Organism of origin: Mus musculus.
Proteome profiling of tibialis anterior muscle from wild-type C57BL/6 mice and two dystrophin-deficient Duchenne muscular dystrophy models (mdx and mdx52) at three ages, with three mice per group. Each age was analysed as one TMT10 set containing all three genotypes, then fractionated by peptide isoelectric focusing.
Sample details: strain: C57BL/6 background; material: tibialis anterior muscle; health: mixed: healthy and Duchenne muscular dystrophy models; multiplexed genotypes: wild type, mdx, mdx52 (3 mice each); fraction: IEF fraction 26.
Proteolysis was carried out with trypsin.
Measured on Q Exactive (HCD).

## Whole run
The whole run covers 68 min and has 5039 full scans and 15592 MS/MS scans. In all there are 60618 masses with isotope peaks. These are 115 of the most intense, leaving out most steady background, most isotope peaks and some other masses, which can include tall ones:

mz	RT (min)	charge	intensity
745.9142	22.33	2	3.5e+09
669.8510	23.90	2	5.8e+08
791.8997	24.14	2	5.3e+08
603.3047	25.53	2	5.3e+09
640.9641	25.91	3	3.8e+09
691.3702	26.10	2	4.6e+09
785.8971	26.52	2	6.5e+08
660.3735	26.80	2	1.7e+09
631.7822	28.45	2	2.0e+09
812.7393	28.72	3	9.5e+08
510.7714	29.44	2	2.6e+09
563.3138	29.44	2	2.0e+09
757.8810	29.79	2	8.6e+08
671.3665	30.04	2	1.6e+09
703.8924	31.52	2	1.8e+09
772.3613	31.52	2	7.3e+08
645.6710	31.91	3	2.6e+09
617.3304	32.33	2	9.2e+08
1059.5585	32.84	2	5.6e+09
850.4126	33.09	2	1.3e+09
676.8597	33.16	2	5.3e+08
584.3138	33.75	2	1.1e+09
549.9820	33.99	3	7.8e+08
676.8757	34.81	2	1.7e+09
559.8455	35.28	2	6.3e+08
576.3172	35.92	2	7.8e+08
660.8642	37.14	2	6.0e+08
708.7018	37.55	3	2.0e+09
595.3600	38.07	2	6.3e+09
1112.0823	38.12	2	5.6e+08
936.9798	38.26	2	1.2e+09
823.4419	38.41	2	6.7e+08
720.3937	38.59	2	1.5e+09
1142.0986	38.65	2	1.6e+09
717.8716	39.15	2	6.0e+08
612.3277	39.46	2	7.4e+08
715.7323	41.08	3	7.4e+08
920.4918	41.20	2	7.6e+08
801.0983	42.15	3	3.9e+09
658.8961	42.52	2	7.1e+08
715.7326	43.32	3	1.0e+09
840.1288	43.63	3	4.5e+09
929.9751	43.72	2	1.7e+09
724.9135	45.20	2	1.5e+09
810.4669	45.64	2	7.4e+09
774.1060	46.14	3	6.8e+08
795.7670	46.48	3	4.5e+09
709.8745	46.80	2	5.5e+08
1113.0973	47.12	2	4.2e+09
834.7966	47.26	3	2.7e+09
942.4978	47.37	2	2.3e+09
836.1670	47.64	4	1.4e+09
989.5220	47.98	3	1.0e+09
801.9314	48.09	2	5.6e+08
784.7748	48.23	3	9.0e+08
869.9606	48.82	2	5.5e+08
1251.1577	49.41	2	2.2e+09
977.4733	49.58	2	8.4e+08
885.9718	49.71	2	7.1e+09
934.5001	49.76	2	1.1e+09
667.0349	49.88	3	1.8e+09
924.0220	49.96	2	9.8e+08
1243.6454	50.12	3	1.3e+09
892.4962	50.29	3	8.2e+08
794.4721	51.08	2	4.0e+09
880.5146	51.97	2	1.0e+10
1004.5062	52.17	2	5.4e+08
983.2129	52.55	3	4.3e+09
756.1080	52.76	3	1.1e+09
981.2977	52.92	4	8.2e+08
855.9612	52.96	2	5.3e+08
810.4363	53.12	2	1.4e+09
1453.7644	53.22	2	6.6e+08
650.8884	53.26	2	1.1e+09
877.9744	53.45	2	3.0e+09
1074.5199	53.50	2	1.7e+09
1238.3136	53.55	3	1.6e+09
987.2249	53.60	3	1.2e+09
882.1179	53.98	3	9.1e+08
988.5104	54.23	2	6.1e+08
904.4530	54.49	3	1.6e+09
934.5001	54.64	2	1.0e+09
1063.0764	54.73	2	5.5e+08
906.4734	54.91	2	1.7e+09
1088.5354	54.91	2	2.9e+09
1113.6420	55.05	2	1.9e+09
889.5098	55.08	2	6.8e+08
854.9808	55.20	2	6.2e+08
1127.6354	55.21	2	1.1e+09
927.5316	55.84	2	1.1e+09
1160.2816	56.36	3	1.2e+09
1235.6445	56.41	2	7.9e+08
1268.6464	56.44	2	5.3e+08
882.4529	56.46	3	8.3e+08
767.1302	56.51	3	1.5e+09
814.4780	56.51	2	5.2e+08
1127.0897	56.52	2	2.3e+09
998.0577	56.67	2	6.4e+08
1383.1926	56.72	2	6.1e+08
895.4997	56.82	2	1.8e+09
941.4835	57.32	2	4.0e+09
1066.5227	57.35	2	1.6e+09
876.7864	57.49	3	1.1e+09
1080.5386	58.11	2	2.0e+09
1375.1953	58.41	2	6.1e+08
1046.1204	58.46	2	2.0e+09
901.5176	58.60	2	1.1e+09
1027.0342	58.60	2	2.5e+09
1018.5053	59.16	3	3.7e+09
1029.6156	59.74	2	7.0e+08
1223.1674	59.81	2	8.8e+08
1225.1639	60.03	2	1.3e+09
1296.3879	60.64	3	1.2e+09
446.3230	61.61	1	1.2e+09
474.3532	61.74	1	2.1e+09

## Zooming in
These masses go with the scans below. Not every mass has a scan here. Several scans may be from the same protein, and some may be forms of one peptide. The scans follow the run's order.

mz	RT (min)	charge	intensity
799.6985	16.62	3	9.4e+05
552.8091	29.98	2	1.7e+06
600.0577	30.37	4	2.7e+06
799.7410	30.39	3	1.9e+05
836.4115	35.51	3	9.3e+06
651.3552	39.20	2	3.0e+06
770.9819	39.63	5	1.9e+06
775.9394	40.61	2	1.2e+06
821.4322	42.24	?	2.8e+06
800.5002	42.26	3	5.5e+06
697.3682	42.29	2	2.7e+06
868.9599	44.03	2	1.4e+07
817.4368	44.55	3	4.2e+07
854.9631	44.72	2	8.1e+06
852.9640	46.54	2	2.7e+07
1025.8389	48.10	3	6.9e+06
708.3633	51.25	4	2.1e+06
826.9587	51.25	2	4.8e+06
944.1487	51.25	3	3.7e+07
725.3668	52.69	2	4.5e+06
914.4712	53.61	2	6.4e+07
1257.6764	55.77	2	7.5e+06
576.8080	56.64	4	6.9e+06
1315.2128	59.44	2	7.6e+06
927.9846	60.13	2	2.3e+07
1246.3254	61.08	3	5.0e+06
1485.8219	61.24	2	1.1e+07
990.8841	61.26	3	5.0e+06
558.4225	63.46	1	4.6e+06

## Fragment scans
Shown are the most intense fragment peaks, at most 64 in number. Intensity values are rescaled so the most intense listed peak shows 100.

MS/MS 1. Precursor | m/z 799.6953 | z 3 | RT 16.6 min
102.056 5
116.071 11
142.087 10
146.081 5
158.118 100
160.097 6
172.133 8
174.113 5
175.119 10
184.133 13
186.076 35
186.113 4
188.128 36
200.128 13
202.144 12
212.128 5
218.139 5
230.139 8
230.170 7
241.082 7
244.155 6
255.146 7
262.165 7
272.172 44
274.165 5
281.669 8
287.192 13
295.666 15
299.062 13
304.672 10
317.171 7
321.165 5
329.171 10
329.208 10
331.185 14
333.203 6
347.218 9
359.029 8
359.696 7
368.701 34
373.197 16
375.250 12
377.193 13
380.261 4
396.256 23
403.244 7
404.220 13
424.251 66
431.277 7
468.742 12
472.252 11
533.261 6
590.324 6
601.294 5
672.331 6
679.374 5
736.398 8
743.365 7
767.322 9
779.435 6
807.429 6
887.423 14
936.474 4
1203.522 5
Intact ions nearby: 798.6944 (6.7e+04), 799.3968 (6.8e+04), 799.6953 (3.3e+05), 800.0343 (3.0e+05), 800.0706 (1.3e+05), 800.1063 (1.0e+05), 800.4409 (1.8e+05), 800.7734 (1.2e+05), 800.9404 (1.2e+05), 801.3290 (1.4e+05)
Top candidate: (+229.16)-GHPSAGAEEEGGSDGSAAEAEPR - 0.99
Protein: Eukaryotic translation initiation factor 3 subunit B (Eif3b, Q8JZQ9)
Marked peaks: 175.119: y1; 272.172: y2; 472.252: y4; 601.294: y5; 672.331: y6; 743.365: y7; 887.423: y9; 1203.522: y13; 287.192: b1; 424.251: b2; 304.672: b4^2; 679.374: b5; 736.398: b6; 368.701: b6^2; 807.429: b7; 404.220: b7^2; 936.474: b8; 468.742: b8^2; 533.261: b9^2; 255.146: y2-NH3; 590.324: b4-H2O; 295.666: b4-H2O^2; 331.185: b5-H2O^2; 359.696: b6-H2O^2; 396.256: a2; 779.435: a7; 102.056: imm(E); 230.170: whole tag

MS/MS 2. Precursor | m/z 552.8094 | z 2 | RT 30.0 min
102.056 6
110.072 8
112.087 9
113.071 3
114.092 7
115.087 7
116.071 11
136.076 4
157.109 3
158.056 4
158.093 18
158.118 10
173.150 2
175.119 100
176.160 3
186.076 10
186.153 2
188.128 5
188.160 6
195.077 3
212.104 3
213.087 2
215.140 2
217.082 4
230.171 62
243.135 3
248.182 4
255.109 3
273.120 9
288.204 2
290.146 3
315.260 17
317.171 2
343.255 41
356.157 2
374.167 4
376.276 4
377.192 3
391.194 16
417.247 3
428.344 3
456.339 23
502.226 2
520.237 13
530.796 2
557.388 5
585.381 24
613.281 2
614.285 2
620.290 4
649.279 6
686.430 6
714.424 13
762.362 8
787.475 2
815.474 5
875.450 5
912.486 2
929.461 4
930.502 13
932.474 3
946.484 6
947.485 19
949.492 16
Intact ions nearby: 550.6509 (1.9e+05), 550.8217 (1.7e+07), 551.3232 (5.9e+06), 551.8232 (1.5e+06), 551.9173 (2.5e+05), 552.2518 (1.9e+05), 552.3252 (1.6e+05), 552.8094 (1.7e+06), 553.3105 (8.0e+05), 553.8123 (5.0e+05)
Top candidate: (+229.16)-LIEETDR - 0.99
Protein: Bridge-like lipid transfer protein family member 2 (Bltp2, Q5SYL3)
Marked peaks: 175.119: y1; 290.146: y2; 391.194: y3; 520.237: y4; 649.279: y5; 762.362: y6; 343.255: b1; 456.339: b2; 585.381: b3; 714.424: b4; 815.474: b5; 930.502: b6; 157.109: y1-H2O; 158.093: y1-NH3; 273.120: y2-NH3; 374.167: y3-NH3; 502.226: y4-H2O; 912.486: b6-H2O; 315.260: a1; 428.344: a2; 557.388: a3; 686.430: a4; 787.475: a5; 215.140: IE-CO internal; 217.082: TD internal; 243.135: IE internal; 102.056: imm(E); 112.087: imm(R-NH3); 230.171: whole tag

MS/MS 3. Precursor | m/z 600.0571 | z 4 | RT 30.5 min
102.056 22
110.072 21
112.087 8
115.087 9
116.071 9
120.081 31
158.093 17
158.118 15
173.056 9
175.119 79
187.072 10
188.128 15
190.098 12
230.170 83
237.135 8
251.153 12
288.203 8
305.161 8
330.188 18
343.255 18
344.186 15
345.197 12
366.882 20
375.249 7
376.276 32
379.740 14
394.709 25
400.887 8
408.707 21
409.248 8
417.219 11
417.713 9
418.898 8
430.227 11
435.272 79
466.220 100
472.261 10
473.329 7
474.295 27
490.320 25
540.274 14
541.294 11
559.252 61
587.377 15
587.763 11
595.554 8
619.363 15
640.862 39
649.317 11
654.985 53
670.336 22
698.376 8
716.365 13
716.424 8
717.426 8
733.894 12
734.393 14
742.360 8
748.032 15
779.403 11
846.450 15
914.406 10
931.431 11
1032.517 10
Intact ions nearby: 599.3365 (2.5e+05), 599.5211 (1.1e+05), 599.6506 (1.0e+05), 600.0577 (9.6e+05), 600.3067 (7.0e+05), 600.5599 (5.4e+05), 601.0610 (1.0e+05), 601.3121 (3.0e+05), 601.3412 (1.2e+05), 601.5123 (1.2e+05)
Top candidate: (+229.16)-DRGEEDADGSK(+229.16)TQDLFR - 0.99
Protein: Eukaryotic translation initiation factor 4 gamma 1 (Eif4g1, Q6NZJ6)
Marked peaks: 175.119: y1; 435.272: y3; 779.403: y6; 640.862: y9^2; 698.376: y10^2; 733.894: y11^2; 345.197: b1; 251.153: b2^2; 344.186: b4^2; 408.707: b5^2; 931.431: b6; 466.220: b6^2; 559.252: b8^2; 587.763: b9^2; 540.274: b11^3; 654.985: b14^3; 158.093: y1-NH3; 305.161: y2-NH3; 541.294: b3-NH3; 670.336: b4-NH3; 914.406: b6-NH3; 595.554: prec-H2O^4; 173.056: DG internal; 187.072: GE internal; 102.056: imm(E); 112.087: imm(R-NH3); 120.081: imm(F); 230.170: whole tag; 734.393: y11^2 isotope

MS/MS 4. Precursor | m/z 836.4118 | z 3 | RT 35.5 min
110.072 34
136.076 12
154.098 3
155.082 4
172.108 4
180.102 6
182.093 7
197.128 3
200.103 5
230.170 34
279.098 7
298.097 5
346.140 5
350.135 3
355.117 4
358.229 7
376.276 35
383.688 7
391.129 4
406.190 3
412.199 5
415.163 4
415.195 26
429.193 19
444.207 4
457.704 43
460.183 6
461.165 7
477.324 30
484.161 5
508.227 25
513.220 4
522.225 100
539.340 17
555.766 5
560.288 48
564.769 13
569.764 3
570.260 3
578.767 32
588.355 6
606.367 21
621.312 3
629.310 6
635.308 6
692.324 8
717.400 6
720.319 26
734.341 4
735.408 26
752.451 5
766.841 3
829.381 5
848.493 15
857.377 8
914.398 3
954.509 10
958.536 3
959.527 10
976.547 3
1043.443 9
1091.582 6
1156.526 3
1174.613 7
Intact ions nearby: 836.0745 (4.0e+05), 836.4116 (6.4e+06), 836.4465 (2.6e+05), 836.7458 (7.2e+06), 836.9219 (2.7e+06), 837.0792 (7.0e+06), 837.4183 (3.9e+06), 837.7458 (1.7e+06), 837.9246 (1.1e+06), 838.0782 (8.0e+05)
Top candidate: (+229.16)-QSDC(+57.02)HGEIIM(+15.99)DQLEETK(+229.16) - 0.99
Protein: CD59A glycoprotein (Cd59a, O55186)
Marked peaks: 376.276: y1; 477.324: y2; 606.367: y3; 735.408: y4; 848.493: y5; 976.547: y6; 1091.582: y7; 358.229: b1; 560.288: b3; 720.319: b4; 857.377: b5; 429.193: b5^2; 914.398: b6; 457.704: b6^2; 1043.443: b7; 522.225: b7^2; 1156.526: b8; 578.767: b8^2; 635.308: b9^2; 588.355: y3-H2O; 717.400: y4-H2O; 958.536: y6-H2O; 959.527: y6-NH3; 1174.613: y8-CH4SO; 513.220: b7-H2O^2; 569.764: b8-H2O^2; 692.324: a4; 829.381: a5; 298.097: C(+57.02)H internal; 355.117: C(+57.02)HG internal; 391.129: M(+15.99)DQ internal; 484.161: C(+57.02)HGE internal; 110.072: imm(H); 230.170: whole tag

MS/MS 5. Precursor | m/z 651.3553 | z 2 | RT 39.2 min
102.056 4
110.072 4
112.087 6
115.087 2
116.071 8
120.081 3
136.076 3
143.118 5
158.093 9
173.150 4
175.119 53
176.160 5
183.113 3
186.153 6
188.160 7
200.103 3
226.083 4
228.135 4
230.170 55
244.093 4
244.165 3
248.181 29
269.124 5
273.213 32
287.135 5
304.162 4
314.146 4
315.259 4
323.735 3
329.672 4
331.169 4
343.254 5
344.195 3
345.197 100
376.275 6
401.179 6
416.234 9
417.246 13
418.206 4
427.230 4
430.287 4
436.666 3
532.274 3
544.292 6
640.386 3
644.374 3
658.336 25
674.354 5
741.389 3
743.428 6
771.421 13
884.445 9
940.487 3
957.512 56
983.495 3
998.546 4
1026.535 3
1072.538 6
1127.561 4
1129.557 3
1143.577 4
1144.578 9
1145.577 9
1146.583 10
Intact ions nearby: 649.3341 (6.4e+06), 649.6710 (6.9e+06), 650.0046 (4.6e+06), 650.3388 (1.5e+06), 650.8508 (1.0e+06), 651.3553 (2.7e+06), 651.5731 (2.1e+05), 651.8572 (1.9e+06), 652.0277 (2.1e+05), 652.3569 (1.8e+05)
Top candidate: unidentified

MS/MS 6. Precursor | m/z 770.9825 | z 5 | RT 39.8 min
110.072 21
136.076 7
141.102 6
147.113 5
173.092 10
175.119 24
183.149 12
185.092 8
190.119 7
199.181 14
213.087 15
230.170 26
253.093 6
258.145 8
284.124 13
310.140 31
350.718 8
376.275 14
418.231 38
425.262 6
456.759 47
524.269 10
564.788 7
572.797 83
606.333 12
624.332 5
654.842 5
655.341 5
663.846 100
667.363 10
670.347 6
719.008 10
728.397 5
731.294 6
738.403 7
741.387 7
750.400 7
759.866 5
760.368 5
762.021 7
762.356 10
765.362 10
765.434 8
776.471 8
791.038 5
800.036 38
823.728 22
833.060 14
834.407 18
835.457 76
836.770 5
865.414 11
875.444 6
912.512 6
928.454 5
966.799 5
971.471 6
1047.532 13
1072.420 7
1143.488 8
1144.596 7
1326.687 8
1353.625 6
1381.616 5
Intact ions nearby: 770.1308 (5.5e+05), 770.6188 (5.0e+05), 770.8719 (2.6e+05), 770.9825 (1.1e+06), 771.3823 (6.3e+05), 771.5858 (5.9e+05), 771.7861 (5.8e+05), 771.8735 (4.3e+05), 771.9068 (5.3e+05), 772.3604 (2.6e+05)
Top candidate: (+229.16)-NLSRPDGLEDPEDSREDENVPIPPDPANQHLR - 0.99
Protein: Tax1-binding protein 1 homolog (Tax1bp1, Q3UKC1)
Marked peaks: 175.119: y1; 425.262: y3; 667.363: y5; 738.403: y6; 835.457: y7; 418.231: y7^2; 1047.532: y9; 524.269: y9^2; 1144.596: y10; 572.797: y10^2; 350.718: b4^2; 912.512: b6; 456.759: b6^2; 606.333: b9^2; 1326.687: b10; 663.846: b10^2; 834.407: b13^2; 719.008: b17^3; 762.021: b18^3; 800.036: b19^3; 833.060: b20^3; 865.414: b21^3; 654.842: b10-H2O^2; 185.092: PD-CO internal; 213.087: PD internal; 284.124: DPA internal; 310.140: PPD internal; 110.072: imm(H); 230.170: whole tag; 655.341: b10-H2O^2 isotope; 762.356: b18^3 isotope

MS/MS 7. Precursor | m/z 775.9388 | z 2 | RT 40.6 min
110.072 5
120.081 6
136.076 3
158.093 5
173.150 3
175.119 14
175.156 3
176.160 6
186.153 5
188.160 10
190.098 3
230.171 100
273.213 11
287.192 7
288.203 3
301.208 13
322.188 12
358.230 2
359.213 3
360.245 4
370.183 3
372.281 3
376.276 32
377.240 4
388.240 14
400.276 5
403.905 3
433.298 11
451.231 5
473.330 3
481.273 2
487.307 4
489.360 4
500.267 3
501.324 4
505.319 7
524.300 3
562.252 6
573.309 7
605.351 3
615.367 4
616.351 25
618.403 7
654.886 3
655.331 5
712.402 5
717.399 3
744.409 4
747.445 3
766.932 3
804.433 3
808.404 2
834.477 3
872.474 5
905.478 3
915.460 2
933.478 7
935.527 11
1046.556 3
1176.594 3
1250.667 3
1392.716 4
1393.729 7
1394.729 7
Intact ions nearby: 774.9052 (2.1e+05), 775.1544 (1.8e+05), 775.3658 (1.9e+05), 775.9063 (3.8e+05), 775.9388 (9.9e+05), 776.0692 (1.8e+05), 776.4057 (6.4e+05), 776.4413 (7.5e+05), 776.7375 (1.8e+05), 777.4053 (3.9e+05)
Top candidate: (+229.16)-ASLDTSELEK(+229.16) - 0.99
Protein: Triple functional domain protein (Trio, Q0KL02)
Marked peaks: 376.276: y1; 505.319: y2; 618.403: y3; 747.445: y4; 834.477: y5; 935.527: y6; 1250.667: y9; 301.208: b1; 388.240: b2; 501.324: b3; 616.351: b4; 717.399: b5; 804.433: b6; 933.478: b7; 1046.556: b8; 487.307: y2-H2O; 915.460: b7-H2O; 273.213: a1; 360.245: a2; 473.330: a3; 905.478: a7; 766.932: prec-H2O^2; 230.171: whole tag

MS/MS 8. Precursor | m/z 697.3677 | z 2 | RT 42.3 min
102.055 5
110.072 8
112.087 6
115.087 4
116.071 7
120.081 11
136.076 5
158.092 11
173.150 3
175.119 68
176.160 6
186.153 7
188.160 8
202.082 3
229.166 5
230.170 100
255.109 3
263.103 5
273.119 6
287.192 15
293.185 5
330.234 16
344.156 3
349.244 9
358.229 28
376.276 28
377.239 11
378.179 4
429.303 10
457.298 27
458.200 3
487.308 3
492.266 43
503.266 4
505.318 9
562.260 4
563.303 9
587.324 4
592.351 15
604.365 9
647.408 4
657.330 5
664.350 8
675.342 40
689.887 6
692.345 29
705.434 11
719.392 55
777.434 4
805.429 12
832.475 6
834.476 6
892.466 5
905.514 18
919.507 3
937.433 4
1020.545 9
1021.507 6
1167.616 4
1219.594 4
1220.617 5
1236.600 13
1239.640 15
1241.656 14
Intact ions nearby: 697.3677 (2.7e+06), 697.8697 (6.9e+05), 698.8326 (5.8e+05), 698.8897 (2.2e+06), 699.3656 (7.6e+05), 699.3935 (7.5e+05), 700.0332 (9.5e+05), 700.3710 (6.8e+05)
Top candidate: (+229.16)-GAVFDISNADR - 0.99
Protein: Creatine kinase M-type (Ckm, P07310)
Marked peaks: 175.119: y1; 562.260: y5; 675.342: y6; 937.433: y8; 287.192: b1; 358.229: b2; 457.298: b3; 604.365: b4; 719.392: b5; 832.475: b6; 919.507: b7; 158.092: y1-NH3; 273.119: y2-NH3; 344.156: y3-NH3; 458.200: y4-NH3; 657.330: y6-H2O; 330.234: a2; 429.303: a3; 202.082: SN internal; 263.103: FD internal; 112.087: imm(R-NH3); 120.081: imm(F); 230.170: whole tag

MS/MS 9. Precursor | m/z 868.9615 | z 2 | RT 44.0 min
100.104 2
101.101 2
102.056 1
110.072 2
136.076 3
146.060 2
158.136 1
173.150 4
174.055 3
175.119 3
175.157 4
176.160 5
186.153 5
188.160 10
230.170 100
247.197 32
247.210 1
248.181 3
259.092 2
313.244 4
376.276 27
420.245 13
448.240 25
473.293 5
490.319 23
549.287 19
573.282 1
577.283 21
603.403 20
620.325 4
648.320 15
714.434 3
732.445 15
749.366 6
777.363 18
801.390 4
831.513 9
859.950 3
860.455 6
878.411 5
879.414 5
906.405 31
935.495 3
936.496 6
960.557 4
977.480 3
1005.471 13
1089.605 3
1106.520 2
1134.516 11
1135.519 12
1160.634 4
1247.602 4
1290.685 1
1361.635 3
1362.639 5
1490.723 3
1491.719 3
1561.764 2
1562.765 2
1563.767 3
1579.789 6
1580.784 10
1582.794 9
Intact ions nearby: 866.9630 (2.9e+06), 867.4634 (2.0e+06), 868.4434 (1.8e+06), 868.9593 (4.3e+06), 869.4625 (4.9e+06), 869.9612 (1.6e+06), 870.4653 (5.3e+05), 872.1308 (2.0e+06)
Top candidate: (+229.16)-W(+31.99)EAEEVELNK(+229.16) - 0.90
Protein: Cysteine--tRNA ligase, cytoplasmic (Cars1, Q9ER72)
Marked peaks: 376.276: y1; 490.319: y2; 603.403: y3; 732.445: y4; 831.513: y5; 960.557: y6; 1089.605: y7; 1160.634: y8; 448.240: b1; 577.283: b2; 648.320: b3; 777.363: b4; 906.405: b5; 1005.471: b6; 1134.516: b7; 1247.602: b8; 1361.635: b9; 473.293: y2-NH3; 714.434: y4-H2O; 420.245: a1; 549.287: a2; 620.325: a3; 749.366: a4; 878.411: a5; 977.480: a6; 1106.520: a7; 859.950: prec-H2O^2; 860.455: prec-NH3^2; 259.092: EE internal; 102.056: imm(E); 230.170: whole tag; 879.414: a5 isotope; 1135.519: b7 isotope; 1362.639: b9 isotope

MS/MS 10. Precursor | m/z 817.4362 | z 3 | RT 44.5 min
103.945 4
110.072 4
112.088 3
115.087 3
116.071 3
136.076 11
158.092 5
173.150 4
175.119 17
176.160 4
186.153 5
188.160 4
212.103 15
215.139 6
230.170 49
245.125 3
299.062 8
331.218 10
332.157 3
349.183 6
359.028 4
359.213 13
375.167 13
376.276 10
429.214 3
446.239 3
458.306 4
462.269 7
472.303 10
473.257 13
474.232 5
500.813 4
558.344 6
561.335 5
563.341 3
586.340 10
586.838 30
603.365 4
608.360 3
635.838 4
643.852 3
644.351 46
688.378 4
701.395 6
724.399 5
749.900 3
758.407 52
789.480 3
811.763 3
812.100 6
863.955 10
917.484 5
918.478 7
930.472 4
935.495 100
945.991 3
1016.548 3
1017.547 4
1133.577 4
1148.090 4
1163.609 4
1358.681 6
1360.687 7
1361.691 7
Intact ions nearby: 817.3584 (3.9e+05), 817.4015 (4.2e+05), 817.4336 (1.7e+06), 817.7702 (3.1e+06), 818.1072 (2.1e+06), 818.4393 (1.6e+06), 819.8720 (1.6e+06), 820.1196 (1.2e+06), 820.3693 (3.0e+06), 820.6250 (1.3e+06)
Top candidate: (+229.16)-ENLK(+229.16)GGDDLDPNYVLSSR - 0.99
Protein: Creatine kinase M-type (Ckm, P07310)
Marked peaks: 175.119: y1; 349.183: y3; 462.269: y4; 561.335: y5; 724.399: y6; 935.495: y8; 1163.609: y10; 359.213: b1; 473.257: b2; 586.340: b3; 472.303: b4^2; 500.813: b5^2; 586.838: b7^2; 644.351: b8^2; 758.407: b10^2; 863.955: b12^2; 158.092: y1-NH3; 245.125: y2-NH3; 332.157: y3-NH3; 917.484: y8-H2O; 635.838: b8-NH3^2; 749.900: b10-NH3^2; 331.218: a1; 558.344: a3; 811.763: prec-NH3^3; 212.103: PN internal; 375.167: PNY internal; 474.232: PNYV internal; 112.088: imm(R-NH3); 136.076: imm(Y); 230.170: whole tag; 812.100: prec-NH3^3 isotope

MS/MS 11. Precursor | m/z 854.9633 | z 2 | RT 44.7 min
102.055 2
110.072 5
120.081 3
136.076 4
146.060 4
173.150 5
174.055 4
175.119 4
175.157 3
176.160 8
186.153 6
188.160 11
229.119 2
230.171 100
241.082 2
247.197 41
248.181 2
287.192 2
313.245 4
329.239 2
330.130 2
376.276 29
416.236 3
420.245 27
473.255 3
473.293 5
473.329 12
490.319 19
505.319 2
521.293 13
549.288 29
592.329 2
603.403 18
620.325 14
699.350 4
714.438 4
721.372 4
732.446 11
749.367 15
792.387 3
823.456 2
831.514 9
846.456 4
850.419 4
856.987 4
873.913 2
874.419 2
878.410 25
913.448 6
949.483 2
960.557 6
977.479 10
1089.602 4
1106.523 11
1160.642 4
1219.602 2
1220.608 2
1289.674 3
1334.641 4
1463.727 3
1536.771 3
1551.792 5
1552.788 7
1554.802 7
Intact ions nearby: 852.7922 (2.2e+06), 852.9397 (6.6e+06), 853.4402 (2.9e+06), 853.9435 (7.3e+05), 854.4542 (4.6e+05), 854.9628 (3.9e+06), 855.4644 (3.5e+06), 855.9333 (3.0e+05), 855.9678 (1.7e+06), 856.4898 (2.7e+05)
Relative to scan 9, the neutral mass is about 28.00 Da lighter. Shared peaks include that scan's y1, y2, y3, y4, y5, y6, y7 and y8. Moved by the same mass: scan 9's b1 to 420.245, b2 to 549.288, b3 to 620.325, b4 to 749.367, b5 to 878.410.
Top candidate: (+229.16)-W(+3.99)EAEEVELNK(+229.16) - 0.90
Protein: Cysteine--tRNA ligase, cytoplasmic (Cars1, Q9ER72)
Marked peaks: 376.276: y1; 490.319: y2; 603.403: y3; 732.446: y4; 831.514: y5; 960.557: y6; 1089.602: y7; 1160.642: y8; 1289.674: y9; 420.245: b1; 549.288: b2; 620.325: b3; 749.367: b4; 878.410: b5; 977.479: b6; 1106.523: b7; 1219.602: b8; 473.293: y2-NH3; 714.438: y4-H2O; 521.293: a2; 592.329: a3; 721.372: a4; 850.419: a5; 949.483: a6; 846.456: prec-NH3^2; 229.119: EV internal; 330.130: EAE internal; 102.055: imm(E); 230.171: whole tag; 1220.608: b8 isotope

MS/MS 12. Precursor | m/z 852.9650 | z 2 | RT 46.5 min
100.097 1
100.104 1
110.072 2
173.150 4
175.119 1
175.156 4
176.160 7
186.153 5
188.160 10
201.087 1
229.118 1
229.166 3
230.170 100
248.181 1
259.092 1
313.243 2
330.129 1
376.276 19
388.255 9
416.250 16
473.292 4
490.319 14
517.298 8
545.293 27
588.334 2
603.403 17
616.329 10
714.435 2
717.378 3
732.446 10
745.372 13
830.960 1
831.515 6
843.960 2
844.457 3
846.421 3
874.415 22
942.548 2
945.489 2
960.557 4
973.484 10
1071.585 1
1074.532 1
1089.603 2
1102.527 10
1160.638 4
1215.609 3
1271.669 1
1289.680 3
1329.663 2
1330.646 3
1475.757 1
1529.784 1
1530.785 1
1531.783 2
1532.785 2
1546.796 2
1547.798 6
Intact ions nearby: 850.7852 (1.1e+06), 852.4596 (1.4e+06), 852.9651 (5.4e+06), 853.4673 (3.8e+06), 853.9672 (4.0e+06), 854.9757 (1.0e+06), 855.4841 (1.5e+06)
Against scan 11, the neutral mass is about 4.00 Da lighter. Recurring here: scan 11's y2, y3, y4, y5, y6, y7, y8 and y9. Shifted by that mass: scan 11's b1 to 416.250, b2 to 545.293, b3 to 616.329, b4 to 745.372, b5 to 874.415.
Top candidate: (+229.16)-WEAEEVELNK(+229.16) - 0.99
Protein: Cysteine--tRNA ligase, cytoplasmic (Cars1, Q9ER72)
Marked peaks: 376.276: y1; 490.319: y2; 603.403: y3; 732.446: y4; 831.515: y5; 960.557: y6; 1089.603: y7; 1160.638: y8; 1289.680: y9; 416.250: b1; 545.293: b2; 616.329: b3; 745.372: b4; 874.415: b5; 973.484: b6; 1102.527: b7; 1215.609: b8; 1329.663: b9; 473.292: y2-NH3; 714.435: y4-H2O; 942.548: y6-H2O; 1071.585: y7-H2O; 1271.669: y9-H2O; 388.255: a1; 517.298: a2; 588.334: a3; 717.378: a4; 846.421: a5; 945.489: a6; 1074.532: a7; 843.960: prec-H2O^2; 844.457: prec-NH3^2; 201.087: EA internal; 229.118: EV internal; 259.092: EE internal; 330.129: EAE internal; 230.170: whole tag

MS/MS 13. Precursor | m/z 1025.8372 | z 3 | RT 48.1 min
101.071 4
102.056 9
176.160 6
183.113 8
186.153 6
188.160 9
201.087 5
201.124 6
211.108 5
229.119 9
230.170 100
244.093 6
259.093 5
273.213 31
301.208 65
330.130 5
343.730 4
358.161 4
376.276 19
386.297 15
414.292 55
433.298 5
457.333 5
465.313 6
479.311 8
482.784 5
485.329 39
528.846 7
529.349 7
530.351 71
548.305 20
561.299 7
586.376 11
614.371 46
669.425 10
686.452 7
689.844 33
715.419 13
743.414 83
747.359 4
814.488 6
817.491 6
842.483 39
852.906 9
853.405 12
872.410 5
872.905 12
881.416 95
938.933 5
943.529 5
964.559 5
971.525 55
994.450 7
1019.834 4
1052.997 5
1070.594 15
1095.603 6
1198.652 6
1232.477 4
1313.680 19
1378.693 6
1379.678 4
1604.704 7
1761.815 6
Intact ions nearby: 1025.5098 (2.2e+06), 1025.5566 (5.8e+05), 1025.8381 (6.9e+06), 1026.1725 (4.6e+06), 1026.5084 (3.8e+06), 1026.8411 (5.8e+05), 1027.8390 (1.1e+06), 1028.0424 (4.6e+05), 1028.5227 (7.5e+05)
Top candidate: (+229.16)-ALAEEVEVQDGPN(-17.03)DDGEMFMRPGK(+229.16) - 0.60
Protein: Cytochrome c1, heme protein, mitochondrial (Cyc1, Q9D0M3), if the peptide is right
Marked peaks: 376.276: y1; 433.298: y2; 530.351: y3; 686.452: y4; 343.730: y4^2; 817.491: y5; 964.559: y6; 482.784: y6^2; 1095.603: y7; 548.305: y7^2; 853.405: y13^2; 301.208: b1; 414.292: b2; 485.329: b3; 614.371: b4; 743.414: b5; 842.483: b6; 971.525: b7; 1070.594: b8; 1198.652: b9; 1313.680: b10; 669.425: y4-NH3; 1378.693: y10-H2O; 1379.678: y10-NH3; 689.844: y10-H2O^2; 747.359: y11-H2O^2; 872.905: y14-H2O^2; 994.450: y16-H2O^2; 273.213: a1; 386.297: a2; 457.333: a3; 586.376: a4; 715.419: a5; 814.488: a6; 943.529: a7; 1019.834: prec-H2O^3; 201.087: AE internal; 201.124: EV-CO internal; 211.108: EV-H2O internal; 229.119: EV internal; 244.093: QD internal; 259.093: EE internal; 330.130: AEE internal; 358.161: EEV internal; 101.071: imm(Q); 102.056: imm(E); 230.170: whole tag

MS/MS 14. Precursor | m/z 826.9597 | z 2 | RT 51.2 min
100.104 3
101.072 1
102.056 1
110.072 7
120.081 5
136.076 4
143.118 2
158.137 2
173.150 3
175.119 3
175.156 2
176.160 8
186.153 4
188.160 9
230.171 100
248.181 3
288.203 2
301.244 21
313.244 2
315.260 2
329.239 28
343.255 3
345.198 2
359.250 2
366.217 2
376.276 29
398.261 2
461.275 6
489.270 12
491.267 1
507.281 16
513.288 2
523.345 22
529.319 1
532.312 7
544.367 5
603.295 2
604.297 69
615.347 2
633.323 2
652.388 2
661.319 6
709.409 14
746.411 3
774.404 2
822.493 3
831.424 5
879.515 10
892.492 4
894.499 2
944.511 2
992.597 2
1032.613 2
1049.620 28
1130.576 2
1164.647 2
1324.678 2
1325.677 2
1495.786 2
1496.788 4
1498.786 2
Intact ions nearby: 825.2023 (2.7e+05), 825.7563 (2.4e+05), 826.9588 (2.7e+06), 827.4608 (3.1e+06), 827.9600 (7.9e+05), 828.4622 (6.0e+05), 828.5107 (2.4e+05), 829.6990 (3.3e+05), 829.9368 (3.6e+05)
Top candidate: (+229.16)-VC(+57.02)N(+0.98)GIGIGEFK(+229.16) - 0.99
Protein: Epidermal growth factor receptor (Egfr, Q01279)
Marked peaks: 376.276: y1; 523.345: y2; 652.388: y3; 709.409: y4; 822.493: y5; 879.515: y6; 992.597: y7; 1049.620: y8; 1164.647: y9; 1324.678: y10; 329.239: b1; 489.270: b2; 604.297: b3; 661.319: b4; 774.404: b5; 831.424: b6; 944.511: b7; 1130.576: b9; 359.250: y1-NH3; 301.244: a1; 461.275: a2; 633.323: a4; 746.411: a5; 102.056: imm(E); 120.081: imm(F); 230.171: whole tag; 1325.677: y10 isotope

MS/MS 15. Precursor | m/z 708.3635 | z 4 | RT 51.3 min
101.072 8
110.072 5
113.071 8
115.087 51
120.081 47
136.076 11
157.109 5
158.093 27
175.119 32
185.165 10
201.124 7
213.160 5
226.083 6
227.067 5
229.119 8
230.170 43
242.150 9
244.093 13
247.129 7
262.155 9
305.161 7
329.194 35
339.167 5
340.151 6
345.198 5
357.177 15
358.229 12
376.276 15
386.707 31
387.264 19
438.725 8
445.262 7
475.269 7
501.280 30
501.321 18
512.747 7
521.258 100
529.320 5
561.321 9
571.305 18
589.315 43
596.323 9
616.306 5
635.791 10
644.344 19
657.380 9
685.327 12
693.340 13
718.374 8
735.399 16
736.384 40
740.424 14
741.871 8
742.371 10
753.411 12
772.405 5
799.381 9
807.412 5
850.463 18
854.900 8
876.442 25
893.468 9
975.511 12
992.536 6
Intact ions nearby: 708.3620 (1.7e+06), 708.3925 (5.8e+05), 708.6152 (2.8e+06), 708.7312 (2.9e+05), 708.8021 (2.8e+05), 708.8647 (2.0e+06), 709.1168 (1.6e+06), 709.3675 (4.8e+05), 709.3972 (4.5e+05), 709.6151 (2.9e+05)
Top candidate: (+229.16)-QSGSFRVLQ(+0.98)DLVNDGPDDRPAGTR - 0.80; (+229.16)-QSGSFRVLQDLVNDGPDDRPAGTR selected as M+1 - 0.10
The extra dalton could be deamidation or an isotope peak.
Protein: PDZ and LIM domain protein 3 (Pdlim3, A0A1B0GSX6)
Marked peaks for the first candidate: 175.119: y1; 501.280: y5; 657.380: y6; 329.194: y6^2; 772.405: y7; 386.707: y7^2; 521.258: y10^2; 635.791: y12^2; 685.327: y13^2; 741.871: y14^2; 799.381: y15^2; 358.229: b1; 445.262: b2; 589.315: b4; 736.384: b5; 157.109: y1-H2O; 158.093: y1-NH3; 512.747: y10-NH3^2; 854.900: y16-H2O^2; 571.305: b4-H2O; 718.374: b5-H2O; 561.321: a4; 185.165: VL-CO internal; 201.124: DL-CO internal; 213.160: VL internal; 229.119: DL internal; 101.072: imm(Q); 120.081: imm(F); 230.170: whole tag; 742.371: y14^2 isotope

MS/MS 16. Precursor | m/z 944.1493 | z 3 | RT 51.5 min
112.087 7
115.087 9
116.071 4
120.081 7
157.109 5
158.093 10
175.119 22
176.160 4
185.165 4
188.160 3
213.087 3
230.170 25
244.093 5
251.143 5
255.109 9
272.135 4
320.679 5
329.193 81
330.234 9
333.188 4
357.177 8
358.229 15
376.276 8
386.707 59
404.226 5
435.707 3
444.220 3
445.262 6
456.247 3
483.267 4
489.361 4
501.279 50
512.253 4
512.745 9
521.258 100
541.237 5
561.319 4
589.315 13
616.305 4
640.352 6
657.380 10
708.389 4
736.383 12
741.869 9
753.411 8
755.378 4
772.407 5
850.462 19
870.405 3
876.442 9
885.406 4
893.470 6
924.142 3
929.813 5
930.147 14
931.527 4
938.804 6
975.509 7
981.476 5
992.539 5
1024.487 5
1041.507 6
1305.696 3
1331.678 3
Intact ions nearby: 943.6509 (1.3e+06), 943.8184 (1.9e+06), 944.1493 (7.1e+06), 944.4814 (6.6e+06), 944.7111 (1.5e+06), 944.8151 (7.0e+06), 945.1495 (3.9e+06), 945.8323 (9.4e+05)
Top candidate: (+229.16)-QSGSFR(+0.98)VLQDLVNDGPDDRPAGTR - 0.90
Protein: PDZ and LIM domain protein 3 (Pdlim3, A0A1B0GSX6)
Marked peaks: 175.119: y1; 333.188: y3; 404.226: y4; 501.279: y5; 251.143: y5^2; 657.380: y6; 329.193: y6^2; 772.407: y7; 386.707: y7^2; 444.220: y8^2; 1041.507: y10; 521.258: y10^2; 741.869: y14^2; 358.229: b1; 445.262: b2; 589.315: b4; 736.383: b5; 893.470: b6; 992.539: b7; 157.109: y1-H2O; 158.093: y1-NH3; 483.267: y5-H2O; 640.352: y6-NH3; 320.679: y6-NH3^2; 755.378: y7-NH3; 870.405: y8-NH3; 435.707: y8-NH3^2; 1024.487: y10-NH3; 512.253: y10-H2O^2; 512.745: y10-NH3^2; 876.442: b6-NH3; 975.509: b7-NH3; 1331.678: b10-NH3; 330.234: a1; 561.319: a4; 708.389: a5; 213.087: PD internal; 244.093: QD internal; 272.135: DR internal; 357.177: LQD internal; 456.247: VLQD internal; 112.087: imm(R-NH3); 120.081: imm(F); 230.170: whole tag

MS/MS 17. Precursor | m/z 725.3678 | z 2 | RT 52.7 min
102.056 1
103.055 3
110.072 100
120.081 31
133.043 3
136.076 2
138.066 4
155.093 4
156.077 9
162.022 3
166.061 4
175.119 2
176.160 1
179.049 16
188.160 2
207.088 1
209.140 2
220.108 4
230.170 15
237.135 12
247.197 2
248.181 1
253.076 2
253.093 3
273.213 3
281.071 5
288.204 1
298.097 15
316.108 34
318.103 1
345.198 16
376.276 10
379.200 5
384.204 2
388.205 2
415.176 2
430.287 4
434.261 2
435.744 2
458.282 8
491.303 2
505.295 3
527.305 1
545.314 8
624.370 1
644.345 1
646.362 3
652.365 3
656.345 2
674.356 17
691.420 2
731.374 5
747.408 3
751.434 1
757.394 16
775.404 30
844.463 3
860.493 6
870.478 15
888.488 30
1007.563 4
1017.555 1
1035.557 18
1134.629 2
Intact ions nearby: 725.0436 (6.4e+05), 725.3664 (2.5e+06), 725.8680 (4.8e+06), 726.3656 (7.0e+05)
Top candidate: (+229.16)-DISETLFVHC(+57.02) - 0.99
Protein: Insulin-like growth factor-binding protein complex acid labile subunit (Igfals, P70389)
Marked peaks: 179.049: y1; 316.108: y2; 415.176: y3; 345.198: b1; 458.282: b2; 545.314: b3; 674.356: b4; 775.404: b5; 888.488: b6; 1035.557: b7; 1134.629: b8; 298.097: y2-H2O; 527.305: b3-H2O; 656.345: b4-H2O; 757.394: b5-H2O; 870.478: b6-H2O; 1017.555: b7-H2O; 430.287: a2; 646.362: a4; 747.408: a5; 860.493: a6; 1007.563: a7; 209.140: VH-CO internal; 237.135: VH internal; 384.204: FVH internal; 102.056: imm(E); 110.072: imm(H); 120.081: imm(F); 133.043: imm(C(cam)); 230.170: whole tag

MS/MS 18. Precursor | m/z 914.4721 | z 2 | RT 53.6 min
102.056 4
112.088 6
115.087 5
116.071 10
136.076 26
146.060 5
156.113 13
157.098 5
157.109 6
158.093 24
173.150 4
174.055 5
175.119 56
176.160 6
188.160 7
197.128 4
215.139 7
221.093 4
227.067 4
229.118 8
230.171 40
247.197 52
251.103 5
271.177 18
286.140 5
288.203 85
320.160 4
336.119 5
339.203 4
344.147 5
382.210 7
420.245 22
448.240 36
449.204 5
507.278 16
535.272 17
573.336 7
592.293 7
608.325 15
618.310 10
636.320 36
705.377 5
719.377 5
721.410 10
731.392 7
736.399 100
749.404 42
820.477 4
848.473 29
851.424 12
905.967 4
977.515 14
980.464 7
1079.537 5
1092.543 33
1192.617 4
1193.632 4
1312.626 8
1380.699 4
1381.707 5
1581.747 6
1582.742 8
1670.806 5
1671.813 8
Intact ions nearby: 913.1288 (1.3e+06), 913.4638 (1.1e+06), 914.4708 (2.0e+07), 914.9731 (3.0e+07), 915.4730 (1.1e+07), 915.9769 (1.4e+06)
Top candidate: (+229.16)-W(+31.99)STLVEDYGVELR - 0.90
Protein: 26S proteasome non-ATPase regulatory subunit 12 (Psmd12, Q9D8W5)
Marked peaks: 175.119: y1; 288.203: y2; 573.336: y5; 736.399: y6; 851.424: y7; 980.464: y8; 1079.537: y9; 1192.617: y10; 1380.699: y12; 448.240: b1; 535.272: b2; 636.320: b3; 749.404: b4; 848.473: b5; 977.515: b6; 1092.543: b7; 1312.626: b9; 157.109: y1-H2O; 158.093: y1-NH3; 271.177: y2-NH3; 719.377: y6-NH3; 618.310: b3-H2O; 731.392: b4-H2O; 420.245: a1; 507.278: a2; 608.325: a3; 721.410: a4; 820.477: a5; 157.098: GV internal; 197.128: TL-H2O internal; 215.139: TL internal; 221.093: YG internal; 229.118: VE internal; 286.140: GVE internal; 320.160: YGV internal; 336.119: DYG internal; 344.147: VED internal; 449.204: YGVE internal; 102.056: imm(E); 112.088: imm(R-NH3); 136.076: imm(Y); 230.171: whole tag; 1381.707: y12 isotope

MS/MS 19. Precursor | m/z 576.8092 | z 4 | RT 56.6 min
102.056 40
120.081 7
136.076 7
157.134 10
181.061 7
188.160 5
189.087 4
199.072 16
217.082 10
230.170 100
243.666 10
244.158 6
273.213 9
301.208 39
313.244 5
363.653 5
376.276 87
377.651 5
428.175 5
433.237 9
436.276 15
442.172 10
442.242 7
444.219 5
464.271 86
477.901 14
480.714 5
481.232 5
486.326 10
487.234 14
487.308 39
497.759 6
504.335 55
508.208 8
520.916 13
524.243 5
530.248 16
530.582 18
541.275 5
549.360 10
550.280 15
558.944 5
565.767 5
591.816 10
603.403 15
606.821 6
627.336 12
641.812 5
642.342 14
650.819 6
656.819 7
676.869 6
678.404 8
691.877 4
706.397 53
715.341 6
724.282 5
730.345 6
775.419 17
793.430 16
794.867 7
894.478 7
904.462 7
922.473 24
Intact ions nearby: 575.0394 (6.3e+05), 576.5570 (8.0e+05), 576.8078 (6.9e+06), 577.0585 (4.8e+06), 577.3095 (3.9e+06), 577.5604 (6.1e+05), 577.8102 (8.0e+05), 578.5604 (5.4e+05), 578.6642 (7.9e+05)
Top candidate: (+229.16)-AYLESEVAISEELVQK(+229.16) with a potassium ion in place of a proton (+37.956 Da); the site is not settled - 0.90
Protein: Reticulon-4 (Rtn4, Q99P72)
Marked peaks: 376.276: y1; 504.335: y2; 603.403: y3; 442.242: y5^2; 550.280: y7^2; 606.821: y8^2; 642.342: y9^2; 691.877: y10^2; 301.208: b1; 464.271: b2; 706.397: b4; 793.430: b5; 922.473: b6; 486.326: y2-H2O; 487.308: y2-NH3; 244.158: y2-NH3^2; 433.237: y5-H2O^2; 497.759: y6-H2O^2; 541.275: y7-H2O^2; 775.419: b5-H2O; 904.462: b6-H2O; 273.213: a1; 436.276: a2; 549.360: a3; 678.404: a4; 894.478: a6; 189.087: ES-CO internal; 199.072: ES-H2O internal; 217.082: ES internal; 102.056: imm(E); 136.076: imm(Y); 230.170: whole tag

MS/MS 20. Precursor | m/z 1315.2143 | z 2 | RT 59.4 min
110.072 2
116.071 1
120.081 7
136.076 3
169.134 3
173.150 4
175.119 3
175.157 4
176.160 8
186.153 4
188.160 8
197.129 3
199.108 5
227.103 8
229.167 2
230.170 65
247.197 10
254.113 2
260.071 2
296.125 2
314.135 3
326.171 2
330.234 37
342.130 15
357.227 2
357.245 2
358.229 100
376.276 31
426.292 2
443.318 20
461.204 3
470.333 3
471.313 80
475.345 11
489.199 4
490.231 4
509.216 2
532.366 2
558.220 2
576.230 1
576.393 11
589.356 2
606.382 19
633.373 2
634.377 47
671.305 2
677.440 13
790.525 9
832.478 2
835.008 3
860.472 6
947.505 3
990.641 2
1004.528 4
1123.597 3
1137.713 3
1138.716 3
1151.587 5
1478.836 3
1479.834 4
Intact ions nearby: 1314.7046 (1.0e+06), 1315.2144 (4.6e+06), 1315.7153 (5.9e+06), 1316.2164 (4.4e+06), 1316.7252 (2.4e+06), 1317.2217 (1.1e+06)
Top candidate: (+229.16)-QLYPESGFPEDFSILTTVK(+229.16) - 0.99
Protein: Collagen alpha-1(V) chain (Col5a1, O88207)
Marked peaks: 376.276: y1; 475.345: y2; 576.393: y3; 677.440: y4; 790.525: y5; 990.641: y7; 1137.713: y8; 1478.836: y11; 358.229: b1; 471.313: b2; 634.377: b3; 860.472: b5; 947.505: b6; 1004.528: b7; 1151.587: b8; 330.234: a1; 443.318: a2; 606.382: a3; 832.478: a5; 1123.597: a8; 199.108: PE-CO internal; 227.103: PE internal; 296.125: PES-H2O internal; 314.135: PES internal; 342.130: PED internal; 489.199: FPED internal; 576.230: PEDFS internal; 120.081: imm(F); 136.076: imm(Y); 230.170: whole tag; 1138.716: y8 isotope; 1479.834: y11 isotope

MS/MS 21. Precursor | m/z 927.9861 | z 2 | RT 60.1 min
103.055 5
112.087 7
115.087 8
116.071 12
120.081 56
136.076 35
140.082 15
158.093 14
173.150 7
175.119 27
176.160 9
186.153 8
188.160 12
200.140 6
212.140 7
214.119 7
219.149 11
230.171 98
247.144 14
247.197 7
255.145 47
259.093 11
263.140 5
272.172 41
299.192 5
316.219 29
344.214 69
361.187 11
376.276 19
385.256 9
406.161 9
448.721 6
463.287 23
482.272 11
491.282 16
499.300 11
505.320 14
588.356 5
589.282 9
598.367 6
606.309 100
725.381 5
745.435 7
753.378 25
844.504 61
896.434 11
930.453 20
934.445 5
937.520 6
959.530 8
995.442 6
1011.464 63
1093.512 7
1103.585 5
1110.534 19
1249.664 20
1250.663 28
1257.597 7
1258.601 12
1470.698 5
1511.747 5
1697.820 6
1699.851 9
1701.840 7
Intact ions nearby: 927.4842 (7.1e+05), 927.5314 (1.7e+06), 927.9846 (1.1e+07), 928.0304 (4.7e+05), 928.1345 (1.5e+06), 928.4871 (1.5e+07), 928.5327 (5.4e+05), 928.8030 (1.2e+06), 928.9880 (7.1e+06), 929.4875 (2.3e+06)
Top candidate: (+229.16)-NFDFE(+14.02)DVFVNIPR - 0.90
Protein: NADH dehydrogenase [ubiquinone] 1 alpha subcomplex subunit 9, mitochondrial (Ndufa9, Q9DC69)
Marked peaks: 175.119: y1; 272.172: y2; 385.256: y3; 499.300: y4; 598.367: y5; 745.435: y6; 844.504: y7; 959.530: y8; 1249.664: y10; 1511.747: y12; 344.214: b1; 491.282: b2; 606.309: b3; 753.378: b4; 896.434: b5; 1011.464: b6; 1110.534: b7; 1257.597: b8; 1470.698: b10; 158.093: y1-NH3; 255.145: y2-NH3; 482.272: y4-NH3; 589.282: b3-NH3; 1093.512: b7-NH3; 316.219: a1; 463.287: a2; 725.381: a4; 214.119: VN internal; 219.149: VF-CO internal; 247.144: VF internal; 259.093: E(+14.02)D internal; 361.187: FVN internal; 406.161: DFE(+14.02) internal; 112.087: imm(R-NH3); 120.081: imm(F); 230.171: whole tag; 1250.663: y10 isotope

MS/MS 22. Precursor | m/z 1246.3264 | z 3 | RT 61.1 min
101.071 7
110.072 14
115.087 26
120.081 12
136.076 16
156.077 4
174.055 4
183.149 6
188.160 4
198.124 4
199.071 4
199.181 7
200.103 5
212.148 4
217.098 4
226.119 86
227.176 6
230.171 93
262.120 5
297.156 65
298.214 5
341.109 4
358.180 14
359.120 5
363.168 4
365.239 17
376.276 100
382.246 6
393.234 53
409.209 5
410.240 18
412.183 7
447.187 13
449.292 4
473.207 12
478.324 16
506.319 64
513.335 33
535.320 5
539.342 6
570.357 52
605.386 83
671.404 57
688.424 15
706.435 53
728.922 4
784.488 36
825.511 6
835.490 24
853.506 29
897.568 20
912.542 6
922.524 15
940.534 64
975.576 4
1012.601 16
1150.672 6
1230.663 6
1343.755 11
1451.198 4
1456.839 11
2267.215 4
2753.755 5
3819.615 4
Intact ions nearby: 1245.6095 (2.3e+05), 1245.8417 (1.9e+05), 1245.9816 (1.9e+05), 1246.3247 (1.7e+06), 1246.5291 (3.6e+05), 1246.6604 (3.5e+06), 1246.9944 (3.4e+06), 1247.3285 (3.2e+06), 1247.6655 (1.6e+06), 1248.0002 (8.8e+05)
Top candidate: (+229.16)-YLVTFSPLM(+15.99)DTQDDPQAIIIW(+31.99)DILTGHK(+229.16) - 0.80; (+229.16)-YLVTFSPLMDTQDDP(+15.99)QAIIIW(+31.99)DILTGHK(+229.16) - 0.10
The site of the modification is ambiguous.
Protein: Eukaryotic translation initiation factor 3 subunit B (Eif3b, Q8JZQ9)
Marked peaks for the first candidate: 376.276: y1; 513.335: y2; 570.357: y3; 671.404: y4; 784.488: y5; 897.568: y6; 449.292: y6^2; 1012.601: y7; 1230.663: y8; 1343.755: y9; 1456.839: y10; 728.922: y10^2; 393.234: b1; 506.319: b2; 605.386: b3; 706.435: b4; 853.506: b5; 940.534: b6; 1150.672: b8; 688.424: b4-H2O; 835.490: b5-H2O; 922.524: b6-H2O; 365.239: a1; 478.324: a2; 825.511: a5; 912.542: a6; 198.124: PQ-CO internal; 199.181: II-CO internal; 200.103: QA internal; 226.119: PQ internal; 227.176: II internal; 297.156: PQA internal; 298.214: AII internal; 358.180: PLM(+15.99) internal; 359.120: QDD internal; 410.240: PQAI internal; 412.183: DPQA internal; 447.187: IW(+31.99)D internal; 473.207: PLM(+15.99)D internal; 101.071: imm(Q); 110.072: imm(H); 120.081: imm(F); 136.076: imm(Y); 230.171: whole tag

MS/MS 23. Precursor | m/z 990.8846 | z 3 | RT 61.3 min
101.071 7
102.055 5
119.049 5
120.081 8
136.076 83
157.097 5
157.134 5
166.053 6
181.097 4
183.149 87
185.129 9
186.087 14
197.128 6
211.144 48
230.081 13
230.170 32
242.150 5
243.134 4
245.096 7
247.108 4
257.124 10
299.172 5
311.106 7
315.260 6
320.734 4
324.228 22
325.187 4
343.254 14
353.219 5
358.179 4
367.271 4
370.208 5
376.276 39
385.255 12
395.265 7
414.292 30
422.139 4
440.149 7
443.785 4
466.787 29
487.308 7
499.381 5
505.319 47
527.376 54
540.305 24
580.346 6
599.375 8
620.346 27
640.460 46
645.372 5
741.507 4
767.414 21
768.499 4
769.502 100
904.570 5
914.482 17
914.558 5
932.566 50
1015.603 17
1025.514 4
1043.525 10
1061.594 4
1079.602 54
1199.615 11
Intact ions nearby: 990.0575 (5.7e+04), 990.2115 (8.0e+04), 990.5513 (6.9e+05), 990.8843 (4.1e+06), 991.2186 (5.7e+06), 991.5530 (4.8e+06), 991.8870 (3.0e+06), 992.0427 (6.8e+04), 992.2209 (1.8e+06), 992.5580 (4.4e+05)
Top candidate: (+229.16)-LAIIEYM(+15.99)PLLAGQLGVEFFDEK(+229.16) - 0.99
Protein: Serine/threonine-protein phosphatase 2A 65 kDa regulatory subunit A alpha isoform (Ppp2r1a, Q76MZ3) (or a close relative)
Marked peaks: 376.276: y1; 505.319: y2; 620.346: y3; 767.414: y4; 914.482: y5; 1043.525: y6; 1199.615: y8; 343.254: b1; 414.292: b2; 527.376: b3; 640.460: b4; 769.502: b5; 932.566: b6; 1079.602: b7; 487.308: y2-H2O; 1025.514: y6-H2O; 914.558: b6-H2O; 1015.603: b7-CH4SO; 1061.594: b7-H2O; 315.260: a1; 499.381: a3; 741.507: a5; 904.570: a6; 157.097: GV internal; 157.134: AI-CO internal; 183.149: PL-CO internal; 185.129: AI internal; 186.087: GQ internal; 211.144: PL internal; 242.150: QL internal; 243.134: IE internal; 245.096: M(+15.99)P internal; 257.124: AGQ internal; 299.172: GQL internal; 311.106: YM(+15.99) internal; 324.228: PLL internal; 358.179: M(+15.99)PL internal; 370.208: LAGQ internal; 395.265: PLLA internal; 422.139: EYM(+15.99)-H2O internal; 440.149: EYM(+15.99) internal; 580.346: PLLAGQ internal; 101.071: imm(Q); 102.055: imm(E); 120.081: imm(F); 136.076: imm(Y); 230.170: whole tag

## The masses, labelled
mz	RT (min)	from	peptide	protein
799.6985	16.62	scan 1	(+229.16)-GHPSAGAEEEGGSDGSAAEAEPR	Eif3b
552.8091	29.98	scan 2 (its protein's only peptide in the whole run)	(+229.16)-LIEETDR	Bltp2 (rests on one peptide)
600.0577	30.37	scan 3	(+229.16)-DRGEEDADGSK(+229.16)TQDLFR	Eif4g1
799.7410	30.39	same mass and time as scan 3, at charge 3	(+229.16)-DRGEEDADGSK(+229.16)TQDLFR	Eif4g1
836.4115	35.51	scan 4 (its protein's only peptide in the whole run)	(+229.16)-QSDC(+57.02)HGEIIM(+15.99)DQLEETK(+229.16)	Cd59a (rests on one peptide)
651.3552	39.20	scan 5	unknown	-
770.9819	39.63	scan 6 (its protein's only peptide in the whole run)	(+229.16)-NLSRPDGLEDPEDSREDENVPIPPDPANQHLR	Tax1bp1 (rests on one peptide)
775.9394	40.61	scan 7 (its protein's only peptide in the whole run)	(+229.16)-ASLDTSELEK(+229.16)	Trio (rests on one peptide)
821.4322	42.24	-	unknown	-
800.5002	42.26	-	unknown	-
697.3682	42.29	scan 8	(+229.16)-GAVFDISNADR	Ckm
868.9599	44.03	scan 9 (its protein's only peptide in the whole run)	(+229.16)-W(+31.99)EAEEVELNK(+229.16)	Cars1 (rests on one peptide)
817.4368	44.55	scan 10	(+229.16)-ENLK(+229.16)GGDDLDPNYVLSSR	Ckm
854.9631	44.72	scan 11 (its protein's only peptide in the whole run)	(+229.16)-W(+3.99)EAEEVELNK(+229.16)	Cars1 (rests on one peptide)
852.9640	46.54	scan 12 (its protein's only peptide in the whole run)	(+229.16)-WEAEEVELNK(+229.16)	Cars1 (rests on one peptide)
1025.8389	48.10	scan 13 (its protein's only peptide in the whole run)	(+229.16)-ALAEEVEVQDGPN(-17.03)DDGEMFMRPGK(+229.16) (uncertain)	Cyc1, if the peptide is right (rests on one peptide)
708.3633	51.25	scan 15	(+229.16)-QSGSFRVLQ(+0.98)DLVNDGPDDRPAGTR (uncertain)	Pdlim3
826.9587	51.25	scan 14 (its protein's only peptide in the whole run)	(+229.16)-VC(+57.02)N(+0.98)GIGIGEFK(+229.16)	Egfr (rests on one peptide)
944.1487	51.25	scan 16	(+229.16)-QSGSFR(+0.98)VLQDLVNDGPDDRPAGTR	Pdlim3
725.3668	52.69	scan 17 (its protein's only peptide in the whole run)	(+229.16)-DISETLFVHC(+57.02)	Igfals (rests on one peptide)
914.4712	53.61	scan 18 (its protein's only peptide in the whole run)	(+229.16)-W(+31.99)STLVEDYGVELR	Psmd12 (rests on one peptide)
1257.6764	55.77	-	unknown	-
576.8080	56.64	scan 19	(+229.16)-AYLESEVAISEELVQK(+229.16) plus a potassium ion in place of a proton (+37.956 Da), site not determined	Rtn4
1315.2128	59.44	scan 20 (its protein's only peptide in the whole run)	(+229.16)-QLYPESGFPEDFSILTTVK(+229.16)	Col5a1 (rests on one peptide)
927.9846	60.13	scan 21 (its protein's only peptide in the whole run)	(+229.16)-NFDFE(+14.02)DVFVNIPR	Ndufa9 (rests on one peptide)
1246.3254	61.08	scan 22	(+229.16)-YLVTFSPLM(+15.99)DTQDDPQAIIIW(+31.99)DILTGHK(+229.16) (site uncertain)	Eif3b
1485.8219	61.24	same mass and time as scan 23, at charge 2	(+229.16)-LAIIEYM(+15.99)PLLAGQLGVEFFDEK(+229.16)	Ppp2r1a (or a close relative)
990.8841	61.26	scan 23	(+229.16)-LAIIEYM(+15.99)PLLAGQLGVEFFDEK(+229.16)	Ppp2r1a (or a close relative)
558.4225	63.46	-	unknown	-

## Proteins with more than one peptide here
- Scans 1 and 22: 2 peptides of Eukaryotic translation initiation factor 3 subunit B (Eif3b, Q8JZQ9). These scans cover residues 108-130 and 376-403 of its 803 residues.
- Scans 8 and 10: 2 peptides of Creatine kinase M-type (Ckm, P07310). These scans cover residues 113-130 and 331-341 of its 381 residues.